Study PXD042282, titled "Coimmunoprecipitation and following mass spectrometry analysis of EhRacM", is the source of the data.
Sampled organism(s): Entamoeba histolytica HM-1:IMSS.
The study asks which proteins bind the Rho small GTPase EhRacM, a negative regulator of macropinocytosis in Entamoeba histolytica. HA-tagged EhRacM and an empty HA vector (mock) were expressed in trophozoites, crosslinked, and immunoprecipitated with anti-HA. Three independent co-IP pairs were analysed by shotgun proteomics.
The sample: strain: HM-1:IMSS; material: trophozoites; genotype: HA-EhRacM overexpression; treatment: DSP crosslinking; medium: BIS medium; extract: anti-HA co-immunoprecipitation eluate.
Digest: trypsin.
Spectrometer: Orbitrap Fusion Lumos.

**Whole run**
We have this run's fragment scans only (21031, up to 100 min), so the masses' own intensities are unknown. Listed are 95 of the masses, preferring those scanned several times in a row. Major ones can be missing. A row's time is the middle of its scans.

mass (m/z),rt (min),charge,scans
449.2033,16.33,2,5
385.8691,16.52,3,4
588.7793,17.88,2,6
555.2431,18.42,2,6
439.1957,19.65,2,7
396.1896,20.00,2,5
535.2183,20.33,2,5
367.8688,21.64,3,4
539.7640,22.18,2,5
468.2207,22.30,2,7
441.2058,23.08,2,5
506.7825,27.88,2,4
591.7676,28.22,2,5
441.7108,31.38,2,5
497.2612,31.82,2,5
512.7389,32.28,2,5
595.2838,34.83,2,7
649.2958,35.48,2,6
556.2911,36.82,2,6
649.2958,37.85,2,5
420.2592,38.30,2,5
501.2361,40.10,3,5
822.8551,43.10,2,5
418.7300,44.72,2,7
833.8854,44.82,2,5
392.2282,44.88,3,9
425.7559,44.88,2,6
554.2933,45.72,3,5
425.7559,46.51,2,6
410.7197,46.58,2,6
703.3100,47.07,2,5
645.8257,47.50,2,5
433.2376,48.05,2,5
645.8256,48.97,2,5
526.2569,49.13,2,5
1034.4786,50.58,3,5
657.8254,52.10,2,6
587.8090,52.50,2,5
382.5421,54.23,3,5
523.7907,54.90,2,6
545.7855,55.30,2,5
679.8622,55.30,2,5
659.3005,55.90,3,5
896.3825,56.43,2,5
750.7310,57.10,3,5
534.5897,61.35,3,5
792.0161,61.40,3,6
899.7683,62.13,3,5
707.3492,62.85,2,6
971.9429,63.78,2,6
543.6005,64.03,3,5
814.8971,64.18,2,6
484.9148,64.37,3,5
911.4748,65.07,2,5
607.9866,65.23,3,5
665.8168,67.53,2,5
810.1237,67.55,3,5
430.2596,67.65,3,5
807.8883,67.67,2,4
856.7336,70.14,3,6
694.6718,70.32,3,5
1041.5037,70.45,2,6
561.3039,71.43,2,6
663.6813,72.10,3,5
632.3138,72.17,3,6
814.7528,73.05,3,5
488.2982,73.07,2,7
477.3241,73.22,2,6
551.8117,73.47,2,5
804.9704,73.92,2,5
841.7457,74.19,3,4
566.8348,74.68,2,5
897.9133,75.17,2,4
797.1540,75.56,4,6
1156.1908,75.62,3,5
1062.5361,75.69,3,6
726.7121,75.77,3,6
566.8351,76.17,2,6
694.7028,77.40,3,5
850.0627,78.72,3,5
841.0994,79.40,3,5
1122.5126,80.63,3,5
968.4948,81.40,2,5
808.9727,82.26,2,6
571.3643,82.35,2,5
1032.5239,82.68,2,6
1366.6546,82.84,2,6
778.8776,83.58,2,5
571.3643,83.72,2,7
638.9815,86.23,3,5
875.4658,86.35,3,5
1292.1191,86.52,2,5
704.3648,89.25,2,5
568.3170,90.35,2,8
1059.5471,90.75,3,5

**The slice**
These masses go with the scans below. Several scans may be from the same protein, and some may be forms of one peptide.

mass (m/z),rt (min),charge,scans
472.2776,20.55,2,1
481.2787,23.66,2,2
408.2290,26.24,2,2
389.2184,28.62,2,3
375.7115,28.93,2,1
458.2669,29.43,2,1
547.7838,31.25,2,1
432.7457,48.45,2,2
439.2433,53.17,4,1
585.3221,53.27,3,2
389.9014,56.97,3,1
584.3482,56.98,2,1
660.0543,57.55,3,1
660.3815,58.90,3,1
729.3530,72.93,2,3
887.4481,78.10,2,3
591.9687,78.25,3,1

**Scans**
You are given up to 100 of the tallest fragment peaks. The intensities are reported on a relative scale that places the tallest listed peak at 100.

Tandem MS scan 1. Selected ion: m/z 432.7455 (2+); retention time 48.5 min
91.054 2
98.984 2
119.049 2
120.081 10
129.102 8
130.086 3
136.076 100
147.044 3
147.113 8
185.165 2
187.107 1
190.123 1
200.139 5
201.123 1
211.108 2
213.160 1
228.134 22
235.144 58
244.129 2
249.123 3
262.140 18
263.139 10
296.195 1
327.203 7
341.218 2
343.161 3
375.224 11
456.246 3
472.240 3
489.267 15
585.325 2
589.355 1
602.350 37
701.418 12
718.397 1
Fragment matches:
- 147.11: y(1) +K
- 262.14: y(2) +D
- 375.22: y(3) +I
- 489.27: y(4) +N
- 602.35: y(5) +I
- 701.42: y(6) +V
- 263.14: b(2) +YV
- 129.10: y(1)-H2O
- 130.09: y(1)-NH3
- 244.13: y(2)-H2O
- 472.24: y(4)-NH3
- 585.33: y(5)-NH3
- 235.14: a(2)
- 185.17: internal-VI-CO
- 200.14: internal-IN-CO
- 213.16: internal-VI
- 228.13: internal-IN
- 327.20: internal-VIN
- 341.22: internal-INI
- 343.16: internal-NID
- 456.25: internal-INID
- 136.08: Imm-Y
Sequence: YVINIDK 99%
From: 60S ribosomal protein L26, putative (EHI_152570, C4LSU3)

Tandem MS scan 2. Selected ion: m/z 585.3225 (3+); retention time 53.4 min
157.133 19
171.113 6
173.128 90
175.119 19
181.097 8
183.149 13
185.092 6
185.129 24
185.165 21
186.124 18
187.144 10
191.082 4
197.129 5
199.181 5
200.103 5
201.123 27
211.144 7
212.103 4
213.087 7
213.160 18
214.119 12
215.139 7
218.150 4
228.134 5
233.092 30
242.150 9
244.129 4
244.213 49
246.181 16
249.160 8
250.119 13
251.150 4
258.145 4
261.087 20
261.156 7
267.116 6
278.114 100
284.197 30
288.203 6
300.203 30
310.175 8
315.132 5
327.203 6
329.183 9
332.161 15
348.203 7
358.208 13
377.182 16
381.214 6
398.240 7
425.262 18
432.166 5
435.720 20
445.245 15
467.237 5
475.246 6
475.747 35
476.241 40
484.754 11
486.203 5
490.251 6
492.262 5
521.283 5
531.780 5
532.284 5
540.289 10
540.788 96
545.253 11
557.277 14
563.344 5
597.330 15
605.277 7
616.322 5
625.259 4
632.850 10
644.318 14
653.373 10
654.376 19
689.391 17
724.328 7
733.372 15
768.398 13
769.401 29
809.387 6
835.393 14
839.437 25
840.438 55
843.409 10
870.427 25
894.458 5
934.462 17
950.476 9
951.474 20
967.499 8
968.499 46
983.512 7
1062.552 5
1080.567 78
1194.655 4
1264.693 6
Fragment matches:
- 246.18: y(2) +VK
- 490.25: y(4) +DE
- 605.28: y(5) +D
- 733.37: y(6) +K
- 870.43: y(7) +H
- 435.72: y(7)²⁺
- 983.51: y(8) +I
- 492.26: y(8)²⁺
- 1080.57: y(9) +P
- 540.79: y(9)²⁺
- 597.33: y(10)²⁺ +I
- 689.39: y(12)²⁺ +IA
- 278.11: b(2) +YN
- 377.18: b(3) +V
- 1264.69: b(11)
- 632.85: b(11)²⁺
- 1062.55: y(9)-H2O
- 531.78: y(9)-H2O²⁺
- 261.09: b(2)-NH3
- 250.12: a(2)
- 284.20: internal-VIA
- 327.20: internal-NVI
- 348.20: internal-PIH
- 398.24: internal-NVIA
- 532.28: y(9)-H2O²⁺ 13C
Sequence: YNVIAIPIHKDDEVK 99%
From: 60S ribosomal protein L26, putative (EHI_152570, C4LSU3)
Probably mixed in: SLQADLDHLR/2 at m/z 584.31, with y(1) 175.12, b(2) 201.12, y(2) 288.20, b(3) 329.18, y(3) 425.26, y(4) 540.29, y(5) 653.37, y(6) 768.40, y(7) 839.44, y(8) 967.50

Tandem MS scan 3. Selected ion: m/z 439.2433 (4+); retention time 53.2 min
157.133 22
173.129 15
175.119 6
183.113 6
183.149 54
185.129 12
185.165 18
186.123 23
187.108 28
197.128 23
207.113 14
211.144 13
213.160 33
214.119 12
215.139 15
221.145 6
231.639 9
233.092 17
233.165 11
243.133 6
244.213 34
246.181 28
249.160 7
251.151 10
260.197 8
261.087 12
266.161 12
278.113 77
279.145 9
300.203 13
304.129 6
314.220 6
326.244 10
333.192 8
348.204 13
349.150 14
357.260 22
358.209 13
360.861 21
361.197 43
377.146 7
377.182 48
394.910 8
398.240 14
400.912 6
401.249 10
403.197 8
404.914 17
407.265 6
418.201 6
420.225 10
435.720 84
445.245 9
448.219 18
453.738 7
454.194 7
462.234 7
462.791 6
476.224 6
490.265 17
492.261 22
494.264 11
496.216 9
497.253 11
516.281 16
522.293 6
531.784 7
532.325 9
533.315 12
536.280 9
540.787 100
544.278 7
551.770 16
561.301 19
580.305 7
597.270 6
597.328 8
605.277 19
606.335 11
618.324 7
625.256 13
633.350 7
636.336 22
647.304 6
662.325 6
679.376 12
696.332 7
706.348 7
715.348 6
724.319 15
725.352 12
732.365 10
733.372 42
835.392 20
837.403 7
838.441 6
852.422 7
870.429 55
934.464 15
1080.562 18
The same neutral mass as scan 2, at another charge and at about the same time. The peaks in common include that scan's y(5), y(6), y(7), y(7)²⁺, y(8)²⁺, y(9), y(9)²⁺ and y(10)²⁺.
Fragment matches:
- 246.18: y(2) +VK
- 605.28: y(5) +DDE
- 733.37: y(6) +K
- 870.43: y(7) +H
- 435.72: y(7)²⁺
- 492.26: y(8)²⁺ +I
- 1080.56: y(9) +P
- 540.79: y(9)²⁺
- 360.86: y(9)³⁺
- 597.33: y(10)²⁺ +I
- 278.11: b(2) +YN
- 377.18: b(3) +V
- 490.27: b(4) +I
- 561.30: b(5) +A
- 852.42: y(7)-H2O
- 531.78: y(9)-H2O²⁺
- 261.09: b(2)-NH3
- 544.28: b(5)-NH3
- 348.20: internal-PIH
- 398.24: internal-NVIA
- 496.22: internal-HKDD
- 706.35: internal-PIHKDD
Sequence: YNVIAIPIHKDDEVK 99%
From: 60S ribosomal protein L26, putative (EHI_152570, C4LSU3)

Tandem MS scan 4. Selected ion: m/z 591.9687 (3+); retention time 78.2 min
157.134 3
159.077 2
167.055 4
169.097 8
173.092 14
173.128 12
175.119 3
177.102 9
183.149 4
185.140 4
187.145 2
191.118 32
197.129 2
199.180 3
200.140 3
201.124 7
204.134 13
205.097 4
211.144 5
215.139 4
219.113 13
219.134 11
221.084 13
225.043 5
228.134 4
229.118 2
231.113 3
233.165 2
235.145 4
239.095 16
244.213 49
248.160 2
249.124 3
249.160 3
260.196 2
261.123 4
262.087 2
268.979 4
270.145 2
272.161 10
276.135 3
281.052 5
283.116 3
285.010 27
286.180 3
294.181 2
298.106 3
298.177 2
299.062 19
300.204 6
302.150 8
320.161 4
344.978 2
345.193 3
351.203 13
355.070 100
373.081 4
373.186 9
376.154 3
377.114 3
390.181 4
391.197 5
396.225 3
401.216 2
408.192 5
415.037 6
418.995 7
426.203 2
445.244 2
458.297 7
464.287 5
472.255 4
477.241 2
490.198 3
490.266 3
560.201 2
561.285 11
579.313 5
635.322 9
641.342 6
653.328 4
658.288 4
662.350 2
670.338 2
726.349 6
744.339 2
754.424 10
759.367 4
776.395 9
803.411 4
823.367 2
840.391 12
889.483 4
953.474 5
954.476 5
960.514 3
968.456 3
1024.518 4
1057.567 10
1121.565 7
Fragment matches:
- 204.13: y(2) +GK
- 351.20: y(3) +F
- 464.29: y(4) +I
- 579.31: y(5) +D
- 726.35: y(6) +M(+15.99)
- 840.39: y(7) +N
- 953.47: y(8) +L
- 477.24: y(8)²⁺
- 1024.52: y(9) +A
- 1121.57: y(10) +P
- 561.29: y(10)²⁺
- 219.11: b(2) +AF
- 320.16: b(3) +T
- 391.20: b(4) +A
- 490.27: b(5) +V
- 653.33: b(6) +Y
- 662.35: y(6)-CH4SO
- 776.40: y(7)-CH4SO
- 823.37: y(7)-NH3
- 889.48: y(8)-CH4SO
- 445.24: y(8)-CH4SO²⁺
- 960.51: y(9)-CH4SO
- 1057.57: y(10)-CH4SO
- 302.15: b(3)-H2O
- 373.19: b(4)-H2O
- 472.26: b(5)-H2O
- 635.32: b(6)-H2O
- 803.41: b(8)-H2O
- 191.12: a(2)
- 272.16: internal-TAV
- 376.15: internal-M(+15.99)DI
- 377.11: internal-NM(+15.99)D
- 396.23: internal-PALN
- 490.20: internal-LNM(+15.99)D
- 658.29: internal-PALNM(+15.99)D
- 954.48: y(8) 13C
Sequence: AFTAVYPALNM(+15.99)DIFGK 99%
From: 60S ribosomal protein L26, putative (EHI_152570, C4LSU3)

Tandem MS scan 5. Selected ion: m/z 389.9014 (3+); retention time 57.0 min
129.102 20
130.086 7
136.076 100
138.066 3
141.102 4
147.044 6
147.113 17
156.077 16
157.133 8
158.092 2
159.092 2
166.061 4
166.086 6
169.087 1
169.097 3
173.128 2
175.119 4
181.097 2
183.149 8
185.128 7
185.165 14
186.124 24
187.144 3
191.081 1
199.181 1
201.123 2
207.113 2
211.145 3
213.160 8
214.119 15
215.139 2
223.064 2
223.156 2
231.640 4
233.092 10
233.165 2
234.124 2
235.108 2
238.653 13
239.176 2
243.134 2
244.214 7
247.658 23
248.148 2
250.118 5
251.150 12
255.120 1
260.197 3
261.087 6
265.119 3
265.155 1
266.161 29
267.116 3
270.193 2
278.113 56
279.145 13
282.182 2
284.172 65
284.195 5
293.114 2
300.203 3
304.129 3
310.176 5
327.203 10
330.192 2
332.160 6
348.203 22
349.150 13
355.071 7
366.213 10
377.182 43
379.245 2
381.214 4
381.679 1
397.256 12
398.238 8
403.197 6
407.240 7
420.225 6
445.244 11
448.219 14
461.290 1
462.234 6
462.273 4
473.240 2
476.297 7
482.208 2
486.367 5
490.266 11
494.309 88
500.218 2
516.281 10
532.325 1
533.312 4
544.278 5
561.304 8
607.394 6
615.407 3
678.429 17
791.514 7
Against scan 3, this peptide measures about 586.26 Da lighter. Shared peaks include scan 3's b(2), b(3), b(4) and b(5). Moved by the same mass, divided by the ion's charge: that scan's y(6) to 147.11 (y(1) here), y(7) to 284.17 (y(2) here), y(9) to 494.31 (y(4) here), y(9)²⁺ to 247.66 (y(4)²⁺ here).
Fragment matches:
- 147.11: y(1) +K
- 284.17: y(2) +H
- 397.26: y(3) +I
- 494.31: y(4) +P
- 247.66: y(4)²⁺
- 607.39: y(5) +I
- 678.43: y(6) +A
- 791.51: y(7) +I
- 278.11: b(2) +YN
- 377.18: b(3) +V
- 490.27: b(4) +I
- 561.30: b(5) +A
- 129.10: y(1)-H2O
- 130.09: y(1)-NH3
- 266.16: y(2)-H2O
- 379.25: y(3)-H2O
- 476.30: y(4)-H2O
- 261.09: b(2)-NH3
- 473.24: b(4)-NH3
- 544.28: b(5)-NH3
- 250.12: a(2)
- 462.27: a(4)
- 533.31: a(5)
- 157.13: internal-IA-CO
- 183.15: internal-IP-CO
- 185.13: internal-IA
- 185.17: internal-VI-CO
- 186.12: internal-NV-CO
- 211.15: internal-IP
- 213.16: internal-VI
- 214.12: internal-NV
- 223.16: internal-IH-CO
- 251.15: internal-IH
- 282.18: internal-AIP
- 284.20: internal-VIA
- 327.20: internal-NVI
- 348.20: internal-PIH
- 398.24: internal-NVIA
- 461.29: internal-IPIH
- 136.08: Imm-Y
Sequence: YNVIAIPIHK 99%
From: 60S ribosomal protein L26, putative (EHI_152570, C4LSU3)

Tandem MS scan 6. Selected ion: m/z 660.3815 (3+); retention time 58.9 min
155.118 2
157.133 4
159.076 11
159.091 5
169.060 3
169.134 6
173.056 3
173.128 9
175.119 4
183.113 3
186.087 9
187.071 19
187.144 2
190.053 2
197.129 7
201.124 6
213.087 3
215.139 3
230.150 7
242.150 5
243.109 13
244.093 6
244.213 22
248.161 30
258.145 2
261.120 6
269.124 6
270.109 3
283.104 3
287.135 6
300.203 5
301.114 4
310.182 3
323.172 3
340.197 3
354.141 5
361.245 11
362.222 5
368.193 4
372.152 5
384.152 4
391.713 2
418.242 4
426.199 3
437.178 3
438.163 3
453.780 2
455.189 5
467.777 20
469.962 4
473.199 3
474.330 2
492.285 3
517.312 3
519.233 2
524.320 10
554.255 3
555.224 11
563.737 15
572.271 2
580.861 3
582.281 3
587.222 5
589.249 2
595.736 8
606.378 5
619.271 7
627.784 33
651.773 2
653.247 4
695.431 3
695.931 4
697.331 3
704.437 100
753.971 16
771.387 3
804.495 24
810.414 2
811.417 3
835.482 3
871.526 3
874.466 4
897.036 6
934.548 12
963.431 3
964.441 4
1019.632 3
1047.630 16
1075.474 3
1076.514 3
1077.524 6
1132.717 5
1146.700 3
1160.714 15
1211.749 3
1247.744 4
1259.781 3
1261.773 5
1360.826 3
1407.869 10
Fragment matches:
- 248.16: y(2) +TK
- 361.25: y(3) +I
- 474.33: y(4) +I
- 871.53: y(8)
- 1211.75: y(11) +AIR
- 606.38: y(11)²⁺
- 1407.87: y(13) +PV
- 704.44: y(13)²⁺
- 753.97: y(14)²⁺ +V
- 804.50: y(15)²⁺ +T
- 897.04: y(17)²⁺ +GQ
- 187.07: b(2) +AN(+0.98)
- 244.09: b(3) +G
- 372.15: b(4) +Q
- 473.20: b(5) +T
- 572.27: b(6) +V
- 230.15: y(2)-H2O
- 695.43: y(13)-H2O²⁺
- 695.93: y(13)-NH3²⁺
- 169.06: b(2)-H2O
- 354.14: b(4)-H2O
- 455.19: b(5)-H2O
- 554.26: b(6)-H2O
- 159.08: a(2)
- 169.13: internal-VP-CO
- 173.06: internal-N(+0.98)G
- 173.13: internal-TV-CO
- 183.11: internal-TV-H2O
- 186.09: internal-GQ
- 187.14: internal-IT-CO
- 197.13: internal-VP
- 201.12: internal-TV
- 215.14: internal-IT
- 269.12: internal-GQT-H2O
- 287.14: internal-GQT
- 301.11: internal-N(+0.98)GQ
Sequence: AN(+0.98)GQTVPVAIRPSNVIITK 95%
From: a variant or close relative of 60S ribosomal protein L26, putative (EHI_152570, C4LSU3)

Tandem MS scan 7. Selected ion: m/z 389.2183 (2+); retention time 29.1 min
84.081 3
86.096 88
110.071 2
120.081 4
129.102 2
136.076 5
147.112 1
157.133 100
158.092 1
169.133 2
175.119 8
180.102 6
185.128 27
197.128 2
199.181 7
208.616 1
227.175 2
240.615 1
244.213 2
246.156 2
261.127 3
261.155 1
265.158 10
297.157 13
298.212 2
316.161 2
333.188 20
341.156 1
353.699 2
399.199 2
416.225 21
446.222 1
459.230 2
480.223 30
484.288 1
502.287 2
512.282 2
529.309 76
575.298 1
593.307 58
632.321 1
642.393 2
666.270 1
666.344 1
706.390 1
Fragment matches:
- 175.12: y(1) +R
- 246.16: y(2) +A
- 333.19: y(3) +S
- 480.22: y(4) +M(+15.99)
- 240.62: y(4)²⁺
- 593.31: y(5) +L
- 297.16: y(5)²⁺
- 706.39: y(6) +I
- 353.70: y(6)²⁺
- 185.13: b(2) +AI
- 298.21: b(3) +L
- 158.09: y(1)-NH3
- 316.16: y(3)-NH3
- 416.23: y(4)-CH4SO
- 208.62: y(4)-CH4SO²⁺
- 529.31: y(5)-CH4SO
- 575.30: y(5)-H2O
- 265.16: y(5)-CH4SO²⁺
- 642.39: y(6)-CH4SO
- 157.13: a(2)
- 199.18: internal-IL-CO
- 227.18: internal-IL
- 261.13: internal-LM(+15.99)
- 86.10: Imm-L/I
Sequence: AILM(+15.99)SAR 99%
From: a variant or close relative of 60S ribosomal protein L26, putative (EHI_152570, C4LSU3)

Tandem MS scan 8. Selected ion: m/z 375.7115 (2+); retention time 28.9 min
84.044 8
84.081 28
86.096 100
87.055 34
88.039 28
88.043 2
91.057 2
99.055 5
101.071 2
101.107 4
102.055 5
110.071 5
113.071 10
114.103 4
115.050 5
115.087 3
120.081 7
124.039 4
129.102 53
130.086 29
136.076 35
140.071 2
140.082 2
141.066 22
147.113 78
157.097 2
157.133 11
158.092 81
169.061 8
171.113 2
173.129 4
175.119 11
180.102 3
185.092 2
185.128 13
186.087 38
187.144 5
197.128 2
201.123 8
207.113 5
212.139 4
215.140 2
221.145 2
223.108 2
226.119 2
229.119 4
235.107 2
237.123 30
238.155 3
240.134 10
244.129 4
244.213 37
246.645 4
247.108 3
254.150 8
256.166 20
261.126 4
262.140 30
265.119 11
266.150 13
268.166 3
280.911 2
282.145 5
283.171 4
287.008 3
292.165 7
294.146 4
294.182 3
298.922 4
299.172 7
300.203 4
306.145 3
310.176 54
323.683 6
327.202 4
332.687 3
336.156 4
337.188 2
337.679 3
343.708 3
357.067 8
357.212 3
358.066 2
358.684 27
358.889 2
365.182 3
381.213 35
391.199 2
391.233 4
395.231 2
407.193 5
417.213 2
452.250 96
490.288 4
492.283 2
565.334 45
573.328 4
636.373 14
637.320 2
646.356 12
Fragment matches:
- 147.11: y(1) +K
- 310.18: y(2) +Y
- 381.21: y(3) +A
- 452.25: y(4) +A
- 565.33: y(5) +I
- 283.17: y(5)²⁺
- 636.37: y(6) +A
- 186.09: b(2) +NA
- 299.17: b(3) +I
- 129.10: y(1)-H2O
- 130.09: y(1)-NH3
- 292.17: y(2)-H2O
- 169.06: b(2)-NH3
- 282.15: b(3)-NH3
- 87.06: a(1)
- 158.09: a(2)
- 157.13: internal-AI-CO
- 185.13: internal-AI
- 207.11: internal-AY-CO
- 235.11: internal-AY
- 256.17: internal-AIA
- 306.15: internal-AAY
- 327.20: internal-AIAA
- 84.08: Imm-K-NH3
- 86.10: Imm-L/I
- 101.11: Imm-K
- 136.08: Imm-Y
Sequence: NAIAAYK 99%
From: 60S ribosomal protein L26, putative (EHI_152570, C4LSU3)

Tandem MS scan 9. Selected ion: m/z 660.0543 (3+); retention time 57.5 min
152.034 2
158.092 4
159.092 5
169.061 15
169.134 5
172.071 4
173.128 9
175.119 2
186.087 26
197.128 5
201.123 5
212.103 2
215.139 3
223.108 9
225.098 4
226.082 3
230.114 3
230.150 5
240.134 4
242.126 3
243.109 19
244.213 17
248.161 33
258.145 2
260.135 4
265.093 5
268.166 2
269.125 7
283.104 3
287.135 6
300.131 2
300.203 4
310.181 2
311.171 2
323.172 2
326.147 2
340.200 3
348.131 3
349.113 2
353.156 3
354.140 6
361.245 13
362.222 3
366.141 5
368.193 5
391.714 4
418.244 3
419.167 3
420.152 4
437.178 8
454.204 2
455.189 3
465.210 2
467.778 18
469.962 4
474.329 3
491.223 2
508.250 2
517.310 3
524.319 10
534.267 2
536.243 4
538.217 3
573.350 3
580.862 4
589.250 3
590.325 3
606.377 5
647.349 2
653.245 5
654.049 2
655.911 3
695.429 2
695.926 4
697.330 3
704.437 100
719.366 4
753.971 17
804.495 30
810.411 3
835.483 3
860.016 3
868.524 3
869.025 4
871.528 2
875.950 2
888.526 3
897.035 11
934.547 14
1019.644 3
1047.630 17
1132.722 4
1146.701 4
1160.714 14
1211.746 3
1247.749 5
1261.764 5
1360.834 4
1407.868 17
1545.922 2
Compared with scan 6, the neutral mass is about 0.98 Da lighter. Recurring here: scan 6's y(8), y(11), y(11)²⁺, y(13), y(13)²⁺, y(14)²⁺, y(15)²⁺ and y(17)²⁺. Moved by the same mass: that scan's b(2) to 186.09, b(3) to 243.11.
Fragment matches:
- 248.16: y(2) +TK
- 361.25: y(3) +I
- 474.33: y(4) +I
- 871.53: y(8)
- 1211.75: y(11) +AIR
- 606.38: y(11)²⁺
- 655.91: y(12)²⁺ +V
- 1407.87: y(13) +P
- 704.44: y(13)²⁺
- 753.97: y(14)²⁺ +V
- 804.50: y(15)²⁺ +T
- 868.52: y(16)²⁺ +Q
- 897.04: y(17)²⁺ +G
- 186.09: b(2) +AN
- 243.11: b(3) +G
- 230.15: y(2)-H2O
- 695.43: y(13)-H2O²⁺
- 695.93: y(13)-NH3²⁺
- 860.02: y(16)-NH3²⁺
- 888.53: y(17)-NH3²⁺
- 169.06: b(2)-NH3
- 225.10: b(3)-H2O
- 226.08: b(3)-NH3
- 353.16: b(4)-H2O
- 354.14: b(4)-NH3
- 454.20: b(5)-H2O
- 455.19: b(5)-NH3
- 158.09: a(2)
- 654.05: precursor-H2O³⁺
- 169.13: internal-VP-CO
- 172.07: internal-NG
- 173.13: internal-TV-CO
- 197.13: internal-VP
- 201.12: internal-TV
- 212.10: internal-QT-H2O
- 215.14: internal-IT
- 230.11: internal-QT
- 268.17: internal-PVA
- 269.13: internal-GQT-H2O
- 287.14: internal-GQT
- 300.13: internal-NGQ
- 869.03: y(16)²⁺ 13C
Sequence: ANGQTVPVAIRPSNVIITK 99%
From: a variant or close relative of 60S ribosomal protein L26, putative (EHI_152570, C4LSU3)
Probably mixed in: YPIEHGIVNNWDDM(+15.99)EK/3 at m/z 659.30, with y(4) 538.22, y(5) 653.25, b(6) 697.33, b(7) 810.41

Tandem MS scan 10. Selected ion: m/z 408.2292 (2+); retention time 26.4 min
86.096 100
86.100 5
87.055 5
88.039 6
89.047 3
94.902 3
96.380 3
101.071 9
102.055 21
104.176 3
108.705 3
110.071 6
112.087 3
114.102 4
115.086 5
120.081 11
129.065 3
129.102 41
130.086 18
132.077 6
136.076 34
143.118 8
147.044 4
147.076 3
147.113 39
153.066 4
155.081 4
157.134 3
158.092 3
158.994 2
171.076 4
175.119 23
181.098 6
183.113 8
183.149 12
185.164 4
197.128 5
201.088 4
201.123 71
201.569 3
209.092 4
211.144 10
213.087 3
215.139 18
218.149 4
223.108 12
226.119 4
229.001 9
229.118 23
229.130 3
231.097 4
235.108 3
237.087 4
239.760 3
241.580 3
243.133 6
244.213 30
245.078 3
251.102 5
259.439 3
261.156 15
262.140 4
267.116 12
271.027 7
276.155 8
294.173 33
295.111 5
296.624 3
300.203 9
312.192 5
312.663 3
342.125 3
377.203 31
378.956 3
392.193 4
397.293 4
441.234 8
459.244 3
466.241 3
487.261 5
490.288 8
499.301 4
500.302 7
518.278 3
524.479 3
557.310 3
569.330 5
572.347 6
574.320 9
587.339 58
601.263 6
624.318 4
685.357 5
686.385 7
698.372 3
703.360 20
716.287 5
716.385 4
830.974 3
Fragment matches:
- 147.11: y(1) +K
- 276.16: y(2) +E
- 377.20: y(3) +T
- 490.29: y(4) +I
- 587.34: y(5) +P
- 294.17: y(5)²⁺
- 716.39: y(6) +E
- 229.12: b(2) +VE
- 129.10: y(1)-H2O
- 130.09: y(1)-NH3
- 569.33: y(5)-H2O
- 698.37: y(6)-H2O
- 201.12: a(2)
- 183.15: internal-PI-CO
- 197.13: internal-IT-H2O
- 211.14: internal-PI
- 213.09: internal-TE-H2O
- 215.14: internal-IT
- 231.10: internal-TE
- 312.19: internal-PIT
- 441.23: internal-EPIT
- 86.10: Imm-L/I
- 102.06: Imm-E
Sequence: VEPITEK 99%
From: 60S ribosomal protein L26, putative (EHI_152570, C4LSU3)

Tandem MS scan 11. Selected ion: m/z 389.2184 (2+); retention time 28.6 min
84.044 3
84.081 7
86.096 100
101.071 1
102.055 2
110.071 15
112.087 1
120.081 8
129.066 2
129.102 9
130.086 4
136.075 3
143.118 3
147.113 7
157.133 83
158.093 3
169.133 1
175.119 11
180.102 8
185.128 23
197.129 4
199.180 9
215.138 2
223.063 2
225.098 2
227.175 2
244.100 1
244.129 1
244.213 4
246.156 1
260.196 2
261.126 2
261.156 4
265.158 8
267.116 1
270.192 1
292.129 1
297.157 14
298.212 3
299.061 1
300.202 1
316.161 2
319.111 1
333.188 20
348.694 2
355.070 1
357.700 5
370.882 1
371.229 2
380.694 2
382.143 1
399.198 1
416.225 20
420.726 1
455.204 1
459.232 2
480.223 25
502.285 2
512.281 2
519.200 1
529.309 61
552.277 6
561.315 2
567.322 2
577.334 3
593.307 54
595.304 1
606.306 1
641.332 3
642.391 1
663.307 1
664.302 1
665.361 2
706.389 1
Same precursor as scan 7. Recurring here: scan 7's b(3), y(1), y(2), y(3), y(4), y(5), y(5)²⁺ and y(6).
Fragment matches:
- 175.12: y(1) +R
- 246.16: y(2) +A
- 333.19: y(3) +S
- 480.22: y(4) +M(+15.99)
- 593.31: y(5) +L
- 297.16: y(5)²⁺
- 706.39: y(6) +I
- 185.13: b(2) +AI
- 298.21: b(3) +L
- 158.09: y(1)-NH3
- 316.16: y(3)-NH3
- 416.23: y(4)-CH4SO
- 529.31: y(5)-CH4SO
- 265.16: y(5)-CH4SO²⁺
- 642.39: y(6)-CH4SO
- 157.13: a(2)
- 199.18: internal-IL-CO
- 227.18: internal-IL
- 261.13: internal-LM(+15.99)
- 86.10: Imm-L/I
- 112.09: Imm-R-NH3
Sequence: AILM(+15.99)SAR 99%
From: a variant or close relative of 60S ribosomal protein L26, putative (EHI_152570, C4LSU3)

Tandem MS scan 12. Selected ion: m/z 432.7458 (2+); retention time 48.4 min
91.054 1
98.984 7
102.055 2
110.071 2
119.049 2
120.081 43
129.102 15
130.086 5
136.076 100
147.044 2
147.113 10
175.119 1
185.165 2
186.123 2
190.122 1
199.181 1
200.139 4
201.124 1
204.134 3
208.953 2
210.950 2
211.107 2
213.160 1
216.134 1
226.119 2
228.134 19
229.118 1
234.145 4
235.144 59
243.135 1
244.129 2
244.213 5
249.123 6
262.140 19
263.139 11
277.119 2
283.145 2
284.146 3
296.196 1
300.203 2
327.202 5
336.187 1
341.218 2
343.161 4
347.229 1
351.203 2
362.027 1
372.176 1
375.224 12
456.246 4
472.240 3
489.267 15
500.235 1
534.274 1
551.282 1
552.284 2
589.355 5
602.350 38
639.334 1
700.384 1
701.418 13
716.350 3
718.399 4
Same precursor as scan 1 and at about the same time. Shared peaks include scan 1's b(2), y(1), y(2), y(3), y(4), y(5) and y(6).
Fragment matches:
- 147.11: y(1) +K
- 262.14: y(2) +D
- 375.22: y(3) +I
- 489.27: y(4) +N
- 602.35: y(5) +I
- 701.42: y(6) +V
- 263.14: b(2) +YV
- 129.10: y(1)-H2O
- 130.09: y(1)-NH3
- 244.13: y(2)-H2O
- 472.24: y(4)-NH3
- 235.14: a(2)
- 185.17: internal-VI-CO
- 200.14: internal-IN-CO
- 201.12: internal-ID-CO
- 213.16: internal-VI
- 228.13: internal-IN
- 229.12: internal-ID
- 327.20: internal-VIN
- 341.22: internal-INI
- 343.16: internal-NID
- 456.25: internal-INID
- 136.08: Imm-Y
Sequence: YVINIDK 99%
From: 60S ribosomal protein L26, putative (EHI_152570, C4LSU3)

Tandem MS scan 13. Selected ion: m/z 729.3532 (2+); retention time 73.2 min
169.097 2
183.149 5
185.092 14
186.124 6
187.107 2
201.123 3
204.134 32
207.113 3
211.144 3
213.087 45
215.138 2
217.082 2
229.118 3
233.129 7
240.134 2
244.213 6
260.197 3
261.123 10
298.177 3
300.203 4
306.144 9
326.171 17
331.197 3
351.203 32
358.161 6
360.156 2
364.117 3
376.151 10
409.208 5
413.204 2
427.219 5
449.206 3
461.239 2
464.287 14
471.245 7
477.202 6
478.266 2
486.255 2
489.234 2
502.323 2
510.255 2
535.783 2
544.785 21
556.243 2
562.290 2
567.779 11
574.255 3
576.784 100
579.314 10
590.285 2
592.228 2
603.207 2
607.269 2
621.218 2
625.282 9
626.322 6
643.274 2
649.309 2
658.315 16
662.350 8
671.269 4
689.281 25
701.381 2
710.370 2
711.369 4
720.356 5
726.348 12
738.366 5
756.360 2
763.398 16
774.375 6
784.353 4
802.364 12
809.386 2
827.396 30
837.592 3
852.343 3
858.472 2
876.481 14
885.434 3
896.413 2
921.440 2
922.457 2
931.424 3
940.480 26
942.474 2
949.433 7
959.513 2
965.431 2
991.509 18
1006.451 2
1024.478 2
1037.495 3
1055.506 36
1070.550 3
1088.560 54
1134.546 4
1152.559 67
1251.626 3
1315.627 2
Fragment matches:
- 204.13: y(2) +GK
- 351.20: y(3) +F
- 464.29: y(4) +I
- 579.31: y(5) +D
- 726.35: y(6) +M(+15.99)
- 827.40: y(7) +T
- 940.48: y(8) +L
- 1055.51: y(9) +D
- 1152.56: y(10) +P
- 576.78: y(10)²⁺
- 1315.63: y(11) +Y
- 658.32: y(11)²⁺
- 306.14: b(3) +AAY
- 186.12: y(2)-H2O
- 187.11: y(2)-NH3
- 562.29: y(5)-NH3
- 662.35: y(6)-CH4SO
- 763.40: y(7)-CH4SO
- 809.39: y(7)-H2O
- 876.48: y(8)-CH4SO
- 991.51: y(9)-CH4SO
- 1037.50: y(9)-H2O
- 1088.56: y(10)-CH4SO
- 1134.55: y(10)-H2O
- 544.79: y(10)-CH4SO²⁺
- 567.78: y(10)-H2O²⁺
- 1251.63: y(11)-CH4SO
- 649.31: y(11)-H2O²⁺
- 185.09: internal-PD-CO
- 201.12: internal-DL-CO
- 213.09: internal-PD
- 215.14: internal-LT
- 229.12: internal-DL
- 233.13: internal-YP-CO
- 261.12: internal-YP
- 326.17: internal-PDL
- 364.12: internal-TM(+15.99)D
- 376.15: internal-YPD
- 427.22: internal-PDLT
- 477.20: internal-DLTM(+15.99)
- 489.23: internal-YPDL
- 574.26: internal-PDLTM(+15.99)
- 689.28: internal-PDLTM(+15.99)D
Sequence: AAYPDLTM(+15.99)DIFGK 99%
From: a variant or close relative of 60S ribosomal protein L26, putative (EHI_152570, C4LSU3)

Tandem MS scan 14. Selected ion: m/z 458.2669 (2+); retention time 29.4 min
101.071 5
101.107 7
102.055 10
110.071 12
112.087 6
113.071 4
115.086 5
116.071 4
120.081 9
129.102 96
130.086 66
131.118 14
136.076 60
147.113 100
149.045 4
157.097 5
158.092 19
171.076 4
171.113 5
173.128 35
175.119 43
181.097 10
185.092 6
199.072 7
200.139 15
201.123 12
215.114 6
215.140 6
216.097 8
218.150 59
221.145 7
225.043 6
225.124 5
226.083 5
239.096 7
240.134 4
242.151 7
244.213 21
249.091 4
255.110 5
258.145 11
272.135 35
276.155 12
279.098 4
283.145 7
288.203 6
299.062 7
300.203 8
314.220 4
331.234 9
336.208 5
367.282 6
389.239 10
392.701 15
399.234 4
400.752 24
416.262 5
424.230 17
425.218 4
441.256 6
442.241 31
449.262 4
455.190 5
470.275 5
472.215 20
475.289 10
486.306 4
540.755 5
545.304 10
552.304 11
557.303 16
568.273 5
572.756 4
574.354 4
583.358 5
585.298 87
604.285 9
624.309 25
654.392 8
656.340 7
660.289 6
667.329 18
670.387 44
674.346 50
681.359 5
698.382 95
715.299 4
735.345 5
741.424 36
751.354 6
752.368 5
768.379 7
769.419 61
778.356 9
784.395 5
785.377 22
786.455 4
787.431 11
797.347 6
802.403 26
Fragment matches:
- 147.11: y(1) +K
- 218.15: y(2) +A
- 331.23: y(3) +L
- 400.75: y(7)²⁺
- 272.14: b(2) +DR
- 472.22: b(4) +EA
- 585.30: b(5) +L
- 698.38: b(6) +L
- 769.42: b(7) +A
- 129.10: y(1)-H2O
- 130.09: y(1)-NH3
- 200.14: y(2)-H2O
- 201.12: y(2)-NH3
- 255.11: b(2)-NH3
- 455.19: b(4)-NH3
- 568.27: b(5)-NH3
- 681.36: b(6)-NH3
- 557.30: a(5)
- 670.39: a(6)
- 741.42: a(7)
- 449.26: precursor-H2O²⁺
- 470.28: internal-REAL
- 101.11: Imm-K
- 102.06: Imm-E
- 112.09: Imm-R-NH3
Sequence: DREALLAK 99%
From: 60S ribosomal protein L26, putative (EHI_152570, C4LSU3)

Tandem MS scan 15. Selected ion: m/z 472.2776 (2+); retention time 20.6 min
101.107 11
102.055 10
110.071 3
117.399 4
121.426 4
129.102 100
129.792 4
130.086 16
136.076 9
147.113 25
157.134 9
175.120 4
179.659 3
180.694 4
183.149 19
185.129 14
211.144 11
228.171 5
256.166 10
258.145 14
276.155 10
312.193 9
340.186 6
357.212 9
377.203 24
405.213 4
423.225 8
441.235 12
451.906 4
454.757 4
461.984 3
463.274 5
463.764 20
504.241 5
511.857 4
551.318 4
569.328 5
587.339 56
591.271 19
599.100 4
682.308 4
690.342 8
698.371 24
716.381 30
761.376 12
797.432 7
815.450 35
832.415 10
Compared with scan 10, this peptide measures about 128.10 Da heavier. The peaks in common include that scan's y(1), y(2), y(3), y(5) and y(6). Shifted by that mass: that scan's b(2) to 357.21 (b(3) here).
Fragment matches:
- 147.11: y(1) +K
- 276.16: y(2) +E
- 377.20: y(3) +T
- 587.34: y(5) +PI
- 716.38: y(6) +E
- 815.45: y(7) +V
- 228.17: b(2) +KV
- 357.21: b(3) +E
- 797.43: b(7)
- 129.10: y(1)-H2O
- 130.09: y(1)-NH3
- 258.15: y(2)-H2O
- 569.33: y(5)-H2O
- 698.37: y(6)-H2O
- 211.14: b(2)-NH3
- 340.19: b(3)-NH3
- 101.11: a(1)
- 463.27: precursor-H2O²⁺
- 463.76: precursor-NH3²⁺
- 312.19: internal-PIT
- 441.24: internal-EPIT
- 102.06: Imm-E
Sequence: KVEPITEK 99%
From: 60S ribosomal protein L26, putative (EHI_152570, C4LSU3)

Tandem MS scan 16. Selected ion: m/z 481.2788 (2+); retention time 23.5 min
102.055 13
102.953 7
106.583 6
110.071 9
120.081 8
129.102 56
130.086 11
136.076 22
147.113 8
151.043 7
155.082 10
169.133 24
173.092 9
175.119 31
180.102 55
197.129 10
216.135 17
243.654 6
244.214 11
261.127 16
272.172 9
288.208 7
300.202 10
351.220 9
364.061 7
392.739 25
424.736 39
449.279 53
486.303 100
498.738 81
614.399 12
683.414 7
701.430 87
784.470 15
Fragment matches:
- 175.12: y(1) +R
- 486.30: y(4) +PTL
- 243.65: y(4)²⁺
- 614.40: y(5) +K
- 701.43: y(6) +S
- 351.22: y(6)²⁺
- 424.74: y(7)²⁺ +M(+15.99)
- 261.13: b(2) +LM(+15.99)
- 683.41: y(6)-H2O
- 784.47: y(7)-CH4SO
- 392.74: y(7)-CH4SO²⁺
- 197.13: b(2)-CH4SO
- 449.28: precursor-CH4SO²⁺
Sequence: LM(+15.99)SKPTLR 99%
From: 60S ribosomal protein L26, putative (EHI_152570, C4LSU3)

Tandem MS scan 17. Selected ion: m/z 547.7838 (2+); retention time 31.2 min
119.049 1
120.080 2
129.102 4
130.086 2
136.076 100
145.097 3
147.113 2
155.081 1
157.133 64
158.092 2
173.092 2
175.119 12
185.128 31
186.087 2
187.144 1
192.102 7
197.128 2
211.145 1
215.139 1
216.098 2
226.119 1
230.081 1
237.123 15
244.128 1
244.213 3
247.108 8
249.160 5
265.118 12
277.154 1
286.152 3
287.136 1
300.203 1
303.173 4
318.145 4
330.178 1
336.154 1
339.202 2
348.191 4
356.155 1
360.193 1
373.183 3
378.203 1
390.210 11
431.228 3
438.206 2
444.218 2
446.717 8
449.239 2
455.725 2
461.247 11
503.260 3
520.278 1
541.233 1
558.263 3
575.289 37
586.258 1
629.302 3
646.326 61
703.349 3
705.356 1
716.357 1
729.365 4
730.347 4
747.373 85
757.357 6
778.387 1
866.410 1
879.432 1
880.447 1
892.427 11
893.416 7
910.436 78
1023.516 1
Fragment matches:
- 175.12: y(1) +R
- 390.21: y(3) +SQ
- 461.25: y(4) +A
- 575.29: y(5) +N
- 646.33: y(6) +A
- 747.37: y(7) +T
- 910.44: y(8) +Y
- 455.73: y(8)²⁺
- 1023.52: y(9) +L
- 185.13: b(2) +AL
- 348.19: b(3) +Y
- 449.24: b(4) +T
- 520.28: b(5) +A
- 705.36: b(7) +NA
- 158.09: y(1)-NH3
- 286.15: y(2)-NH3
- 373.18: y(3)-NH3
- 444.22: y(4)-NH3
- 558.26: y(5)-NH3
- 629.30: y(6)-NH3
- 729.37: y(7)-H2O
- 730.35: y(7)-NH3
- 892.43: y(8)-H2O
- 893.42: y(8)-NH3
- 446.72: y(8)-H2O²⁺
- 503.26: y(9)-H2O²⁺
- 330.18: b(3)-H2O
- 431.23: b(4)-H2O
- 157.13: a(2)
- 145.10: internal-TA-CO
- 155.08: internal-TA-H2O
- 173.09: internal-TA
- 186.09: internal-AN
- 216.10: internal-SQ
- 237.12: internal-YT-CO
- 247.11: internal-YT-H2O
- 249.16: internal-LY-CO
- 265.12: internal-YT
- 277.15: internal-LY
- 287.14: internal-TAN
- 318.15: internal-YTA-H2O
- 336.15: internal-YTA
- 360.19: internal-LYT-H2O
- 378.20: internal-LYT
- 136.08: Imm-Y
Sequence: ALYTANASQR 99%
From: 60S ribosomal protein L26, putative (EHI_152570, C4LSU3)

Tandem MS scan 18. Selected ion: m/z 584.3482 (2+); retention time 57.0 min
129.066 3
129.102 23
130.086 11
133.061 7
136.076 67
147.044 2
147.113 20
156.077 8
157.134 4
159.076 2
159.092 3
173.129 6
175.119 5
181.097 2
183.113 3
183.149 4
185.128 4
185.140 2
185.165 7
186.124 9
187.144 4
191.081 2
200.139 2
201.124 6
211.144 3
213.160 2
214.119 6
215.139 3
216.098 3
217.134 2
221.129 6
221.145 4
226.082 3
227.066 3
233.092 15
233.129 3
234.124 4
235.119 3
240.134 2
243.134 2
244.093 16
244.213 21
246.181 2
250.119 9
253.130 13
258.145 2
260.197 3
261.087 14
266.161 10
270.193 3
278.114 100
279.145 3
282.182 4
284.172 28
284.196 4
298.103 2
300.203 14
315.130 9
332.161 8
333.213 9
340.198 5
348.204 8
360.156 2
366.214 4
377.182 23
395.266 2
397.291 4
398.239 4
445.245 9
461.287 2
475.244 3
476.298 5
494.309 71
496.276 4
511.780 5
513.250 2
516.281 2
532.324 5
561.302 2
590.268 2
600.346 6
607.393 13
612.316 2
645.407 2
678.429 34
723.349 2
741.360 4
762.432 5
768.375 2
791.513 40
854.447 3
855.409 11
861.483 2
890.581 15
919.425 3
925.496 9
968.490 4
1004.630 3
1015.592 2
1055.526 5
The same neutral mass as scan 5, in a different charge state and at about the same time. Recurring here: scan 5's b(3), b(5), y(1), y(2), y(4), y(5), y(6) and y(7).
Fragment matches:
- 147.11: y(1) +K
- 284.17: y(2) +H
- 494.31: y(4) +PI
- 607.39: y(5) +I
- 678.43: y(6) +A
- 791.51: y(7) +I
- 890.58: y(8) +V
- 1004.63: y(9) +N
- 278.11: b(2) +YN
- 377.18: b(3) +V
- 561.30: b(5) +IA
- 129.10: y(1)-H2O
- 130.09: y(1)-NH3
- 266.16: y(2)-H2O
- 476.30: y(4)-H2O
- 261.09: b(2)-NH3
- 360.16: b(3)-NH3
- 250.12: a(2)
- 157.13: internal-IA-CO
- 183.15: internal-IP-CO
- 185.13: internal-IA
- 185.17: internal-VI-CO
- 186.12: internal-NV-CO
- 211.14: internal-IP
- 213.16: internal-VI
- 214.12: internal-NV
- 282.18: internal-AIP
- 284.20: internal-VIA
- 348.20: internal-PIH
- 395.27: internal-IAIP
- 398.24: internal-NVIA
- 461.29: internal-IPIH
- 136.08: Imm-Y
Sequence: YNVIAIPIHK 99%
From: 60S ribosomal protein L26, putative (EHI_152570, C4LSU3)

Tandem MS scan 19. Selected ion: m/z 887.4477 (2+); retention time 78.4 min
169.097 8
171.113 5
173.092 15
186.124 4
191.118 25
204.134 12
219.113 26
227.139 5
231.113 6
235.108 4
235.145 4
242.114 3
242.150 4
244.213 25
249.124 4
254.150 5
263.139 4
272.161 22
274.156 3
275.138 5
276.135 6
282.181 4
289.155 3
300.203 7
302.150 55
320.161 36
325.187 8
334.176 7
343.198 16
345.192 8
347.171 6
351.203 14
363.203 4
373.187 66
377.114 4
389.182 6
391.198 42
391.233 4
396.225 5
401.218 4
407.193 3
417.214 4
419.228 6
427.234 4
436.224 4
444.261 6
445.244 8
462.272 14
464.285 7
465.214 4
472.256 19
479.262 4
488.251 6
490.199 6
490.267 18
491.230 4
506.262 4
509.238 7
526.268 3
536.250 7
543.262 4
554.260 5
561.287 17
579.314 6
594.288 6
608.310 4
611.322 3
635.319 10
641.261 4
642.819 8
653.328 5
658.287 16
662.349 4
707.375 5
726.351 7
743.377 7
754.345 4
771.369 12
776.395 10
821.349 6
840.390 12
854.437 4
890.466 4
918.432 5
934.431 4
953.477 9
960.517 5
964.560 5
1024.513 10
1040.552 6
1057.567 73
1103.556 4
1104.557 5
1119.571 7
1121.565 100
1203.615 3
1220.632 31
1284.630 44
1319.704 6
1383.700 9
Same neutral mass as scan 4, in a different charge state and at about the same time. The peaks in common include scan 4's y(4), y(5), y(6), y(7), y(8), y(9), y(10) and y(10)²⁺.
Fragment matches:
- 204.13: y(2) +GK
- 351.20: y(3) +F
- 464.29: y(4) +I
- 579.31: y(5) +D
- 726.35: y(6) +M(+15.99)
- 840.39: y(7) +N
- 953.48: y(8) +L
- 1024.51: y(9) +A
- 1121.57: y(10) +P
- 561.29: y(10)²⁺
- 1284.63: y(11) +Y
- 642.82: y(11)²⁺
- 1383.70: y(12) +V
- 219.11: b(2) +AF
- 320.16: b(3) +T
- 391.20: b(4) +A
- 490.27: b(5) +V
- 653.33: b(6) +Y
- 186.12: y(2)-H2O
- 334.18: y(3)-NH3
- 662.35: y(6)-CH4SO
- 776.40: y(7)-CH4SO
- 960.52: y(9)-CH4SO
- 1057.57: y(10)-CH4SO
- 1103.56: y(10)-H2O
- 1220.63: y(11)-CH4SO
- 1319.70: y(12)-CH4SO
- 302.15: b(3)-H2O
- 373.19: b(4)-H2O
- 472.26: b(5)-H2O
- 635.32: b(6)-H2O
- 191.12: a(2)
- 363.20: a(4)
- 462.27: a(5)
- 169.10: internal-PA
- 171.11: internal-AV
- 173.09: internal-TA
- 231.11: internal-FT-H2O
- 235.15: internal-VY-CO
- 249.12: internal-FT
- 254.15: internal-TAV-H2O
- 263.14: internal-VY
- 272.16: internal-TAV
- 282.18: internal-PAL
- 377.11: internal-NM(+15.99)D
- 396.23: internal-PALN
- 419.23: internal-FTAV
- 445.24: internal-YPAL
- 490.20: internal-LNM(+15.99)D
- 543.26: internal-PALNM(+15.99)
- 658.29: internal-PALNM(+15.99)D
- 1104.56: y(10)-H2O 13C
Sequence: AFTAVYPALNM(+15.99)DIFGK 99%
From: 60S ribosomal protein L26, putative (EHI_152570, C4LSU3)

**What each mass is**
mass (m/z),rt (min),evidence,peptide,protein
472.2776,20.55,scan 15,KVEPITEK,"60S ribosomal protein L26, putative (C4LSU3)"
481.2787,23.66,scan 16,LM(+15.99)SKPTLR,"60S ribosomal protein L26, putative (C4LSU3)"
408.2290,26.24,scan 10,VEPITEK,"60S ribosomal protein L26, putative (C4LSU3)"
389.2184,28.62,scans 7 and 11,AILM(+15.99)SAR,"a variant or close relative of 60S ribosomal protein L26, putative (C4LSU3)"
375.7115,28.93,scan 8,NAIAAYK,"60S ribosomal protein L26, putative (C4LSU3)"
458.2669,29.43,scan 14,DREALLAK,"60S ribosomal protein L26, putative (C4LSU3)"
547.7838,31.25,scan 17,ALYTANASQR,"60S ribosomal protein L26, putative (C4LSU3)"
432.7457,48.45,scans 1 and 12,YVINIDK,"60S ribosomal protein L26, putative (C4LSU3)"
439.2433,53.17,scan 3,YNVIAIPIHKDDEVK,"60S ribosomal protein L26, putative (C4LSU3)"
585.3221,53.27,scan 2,YNVIAIPIHKDDEVK,"60S ribosomal protein L26, putative (C4LSU3)"
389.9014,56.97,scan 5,YNVIAIPIHK,"60S ribosomal protein L26, putative (C4LSU3)"
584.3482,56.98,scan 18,YNVIAIPIHK,"60S ribosomal protein L26, putative (C4LSU3)"
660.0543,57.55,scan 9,ANGQTVPVAIRPSNVIITK,"a variant or close relative of 60S ribosomal protein L26, putative (C4LSU3)"
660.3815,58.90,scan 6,AN(+0.98)GQTVPVAIRPSNVIITK,"a variant or close relative of 60S ribosomal protein L26, putative (C4LSU3)"
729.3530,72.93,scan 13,AAYPDLTM(+15.99)DIFGK,"a variant or close relative of 60S ribosomal protein L26, putative (C4LSU3)"
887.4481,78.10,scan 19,AFTAVYPALNM(+15.99)DIFGK,"60S ribosomal protein L26, putative (C4LSU3)"
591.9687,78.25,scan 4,AFTAVYPALNM(+15.99)DIFGK,"60S ribosomal protein L26, putative (C4LSU3)"

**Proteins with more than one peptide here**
- Scans 1, 2, 3, 4, 5, 6, 7, 8, 9, 10, 11, 12, 13, 14, 15, 16, 17, 18 and 19: 13 peptides of 60S ribosomal protein L26, putative (EHI_152570, C4LSU3) or of its close relatives.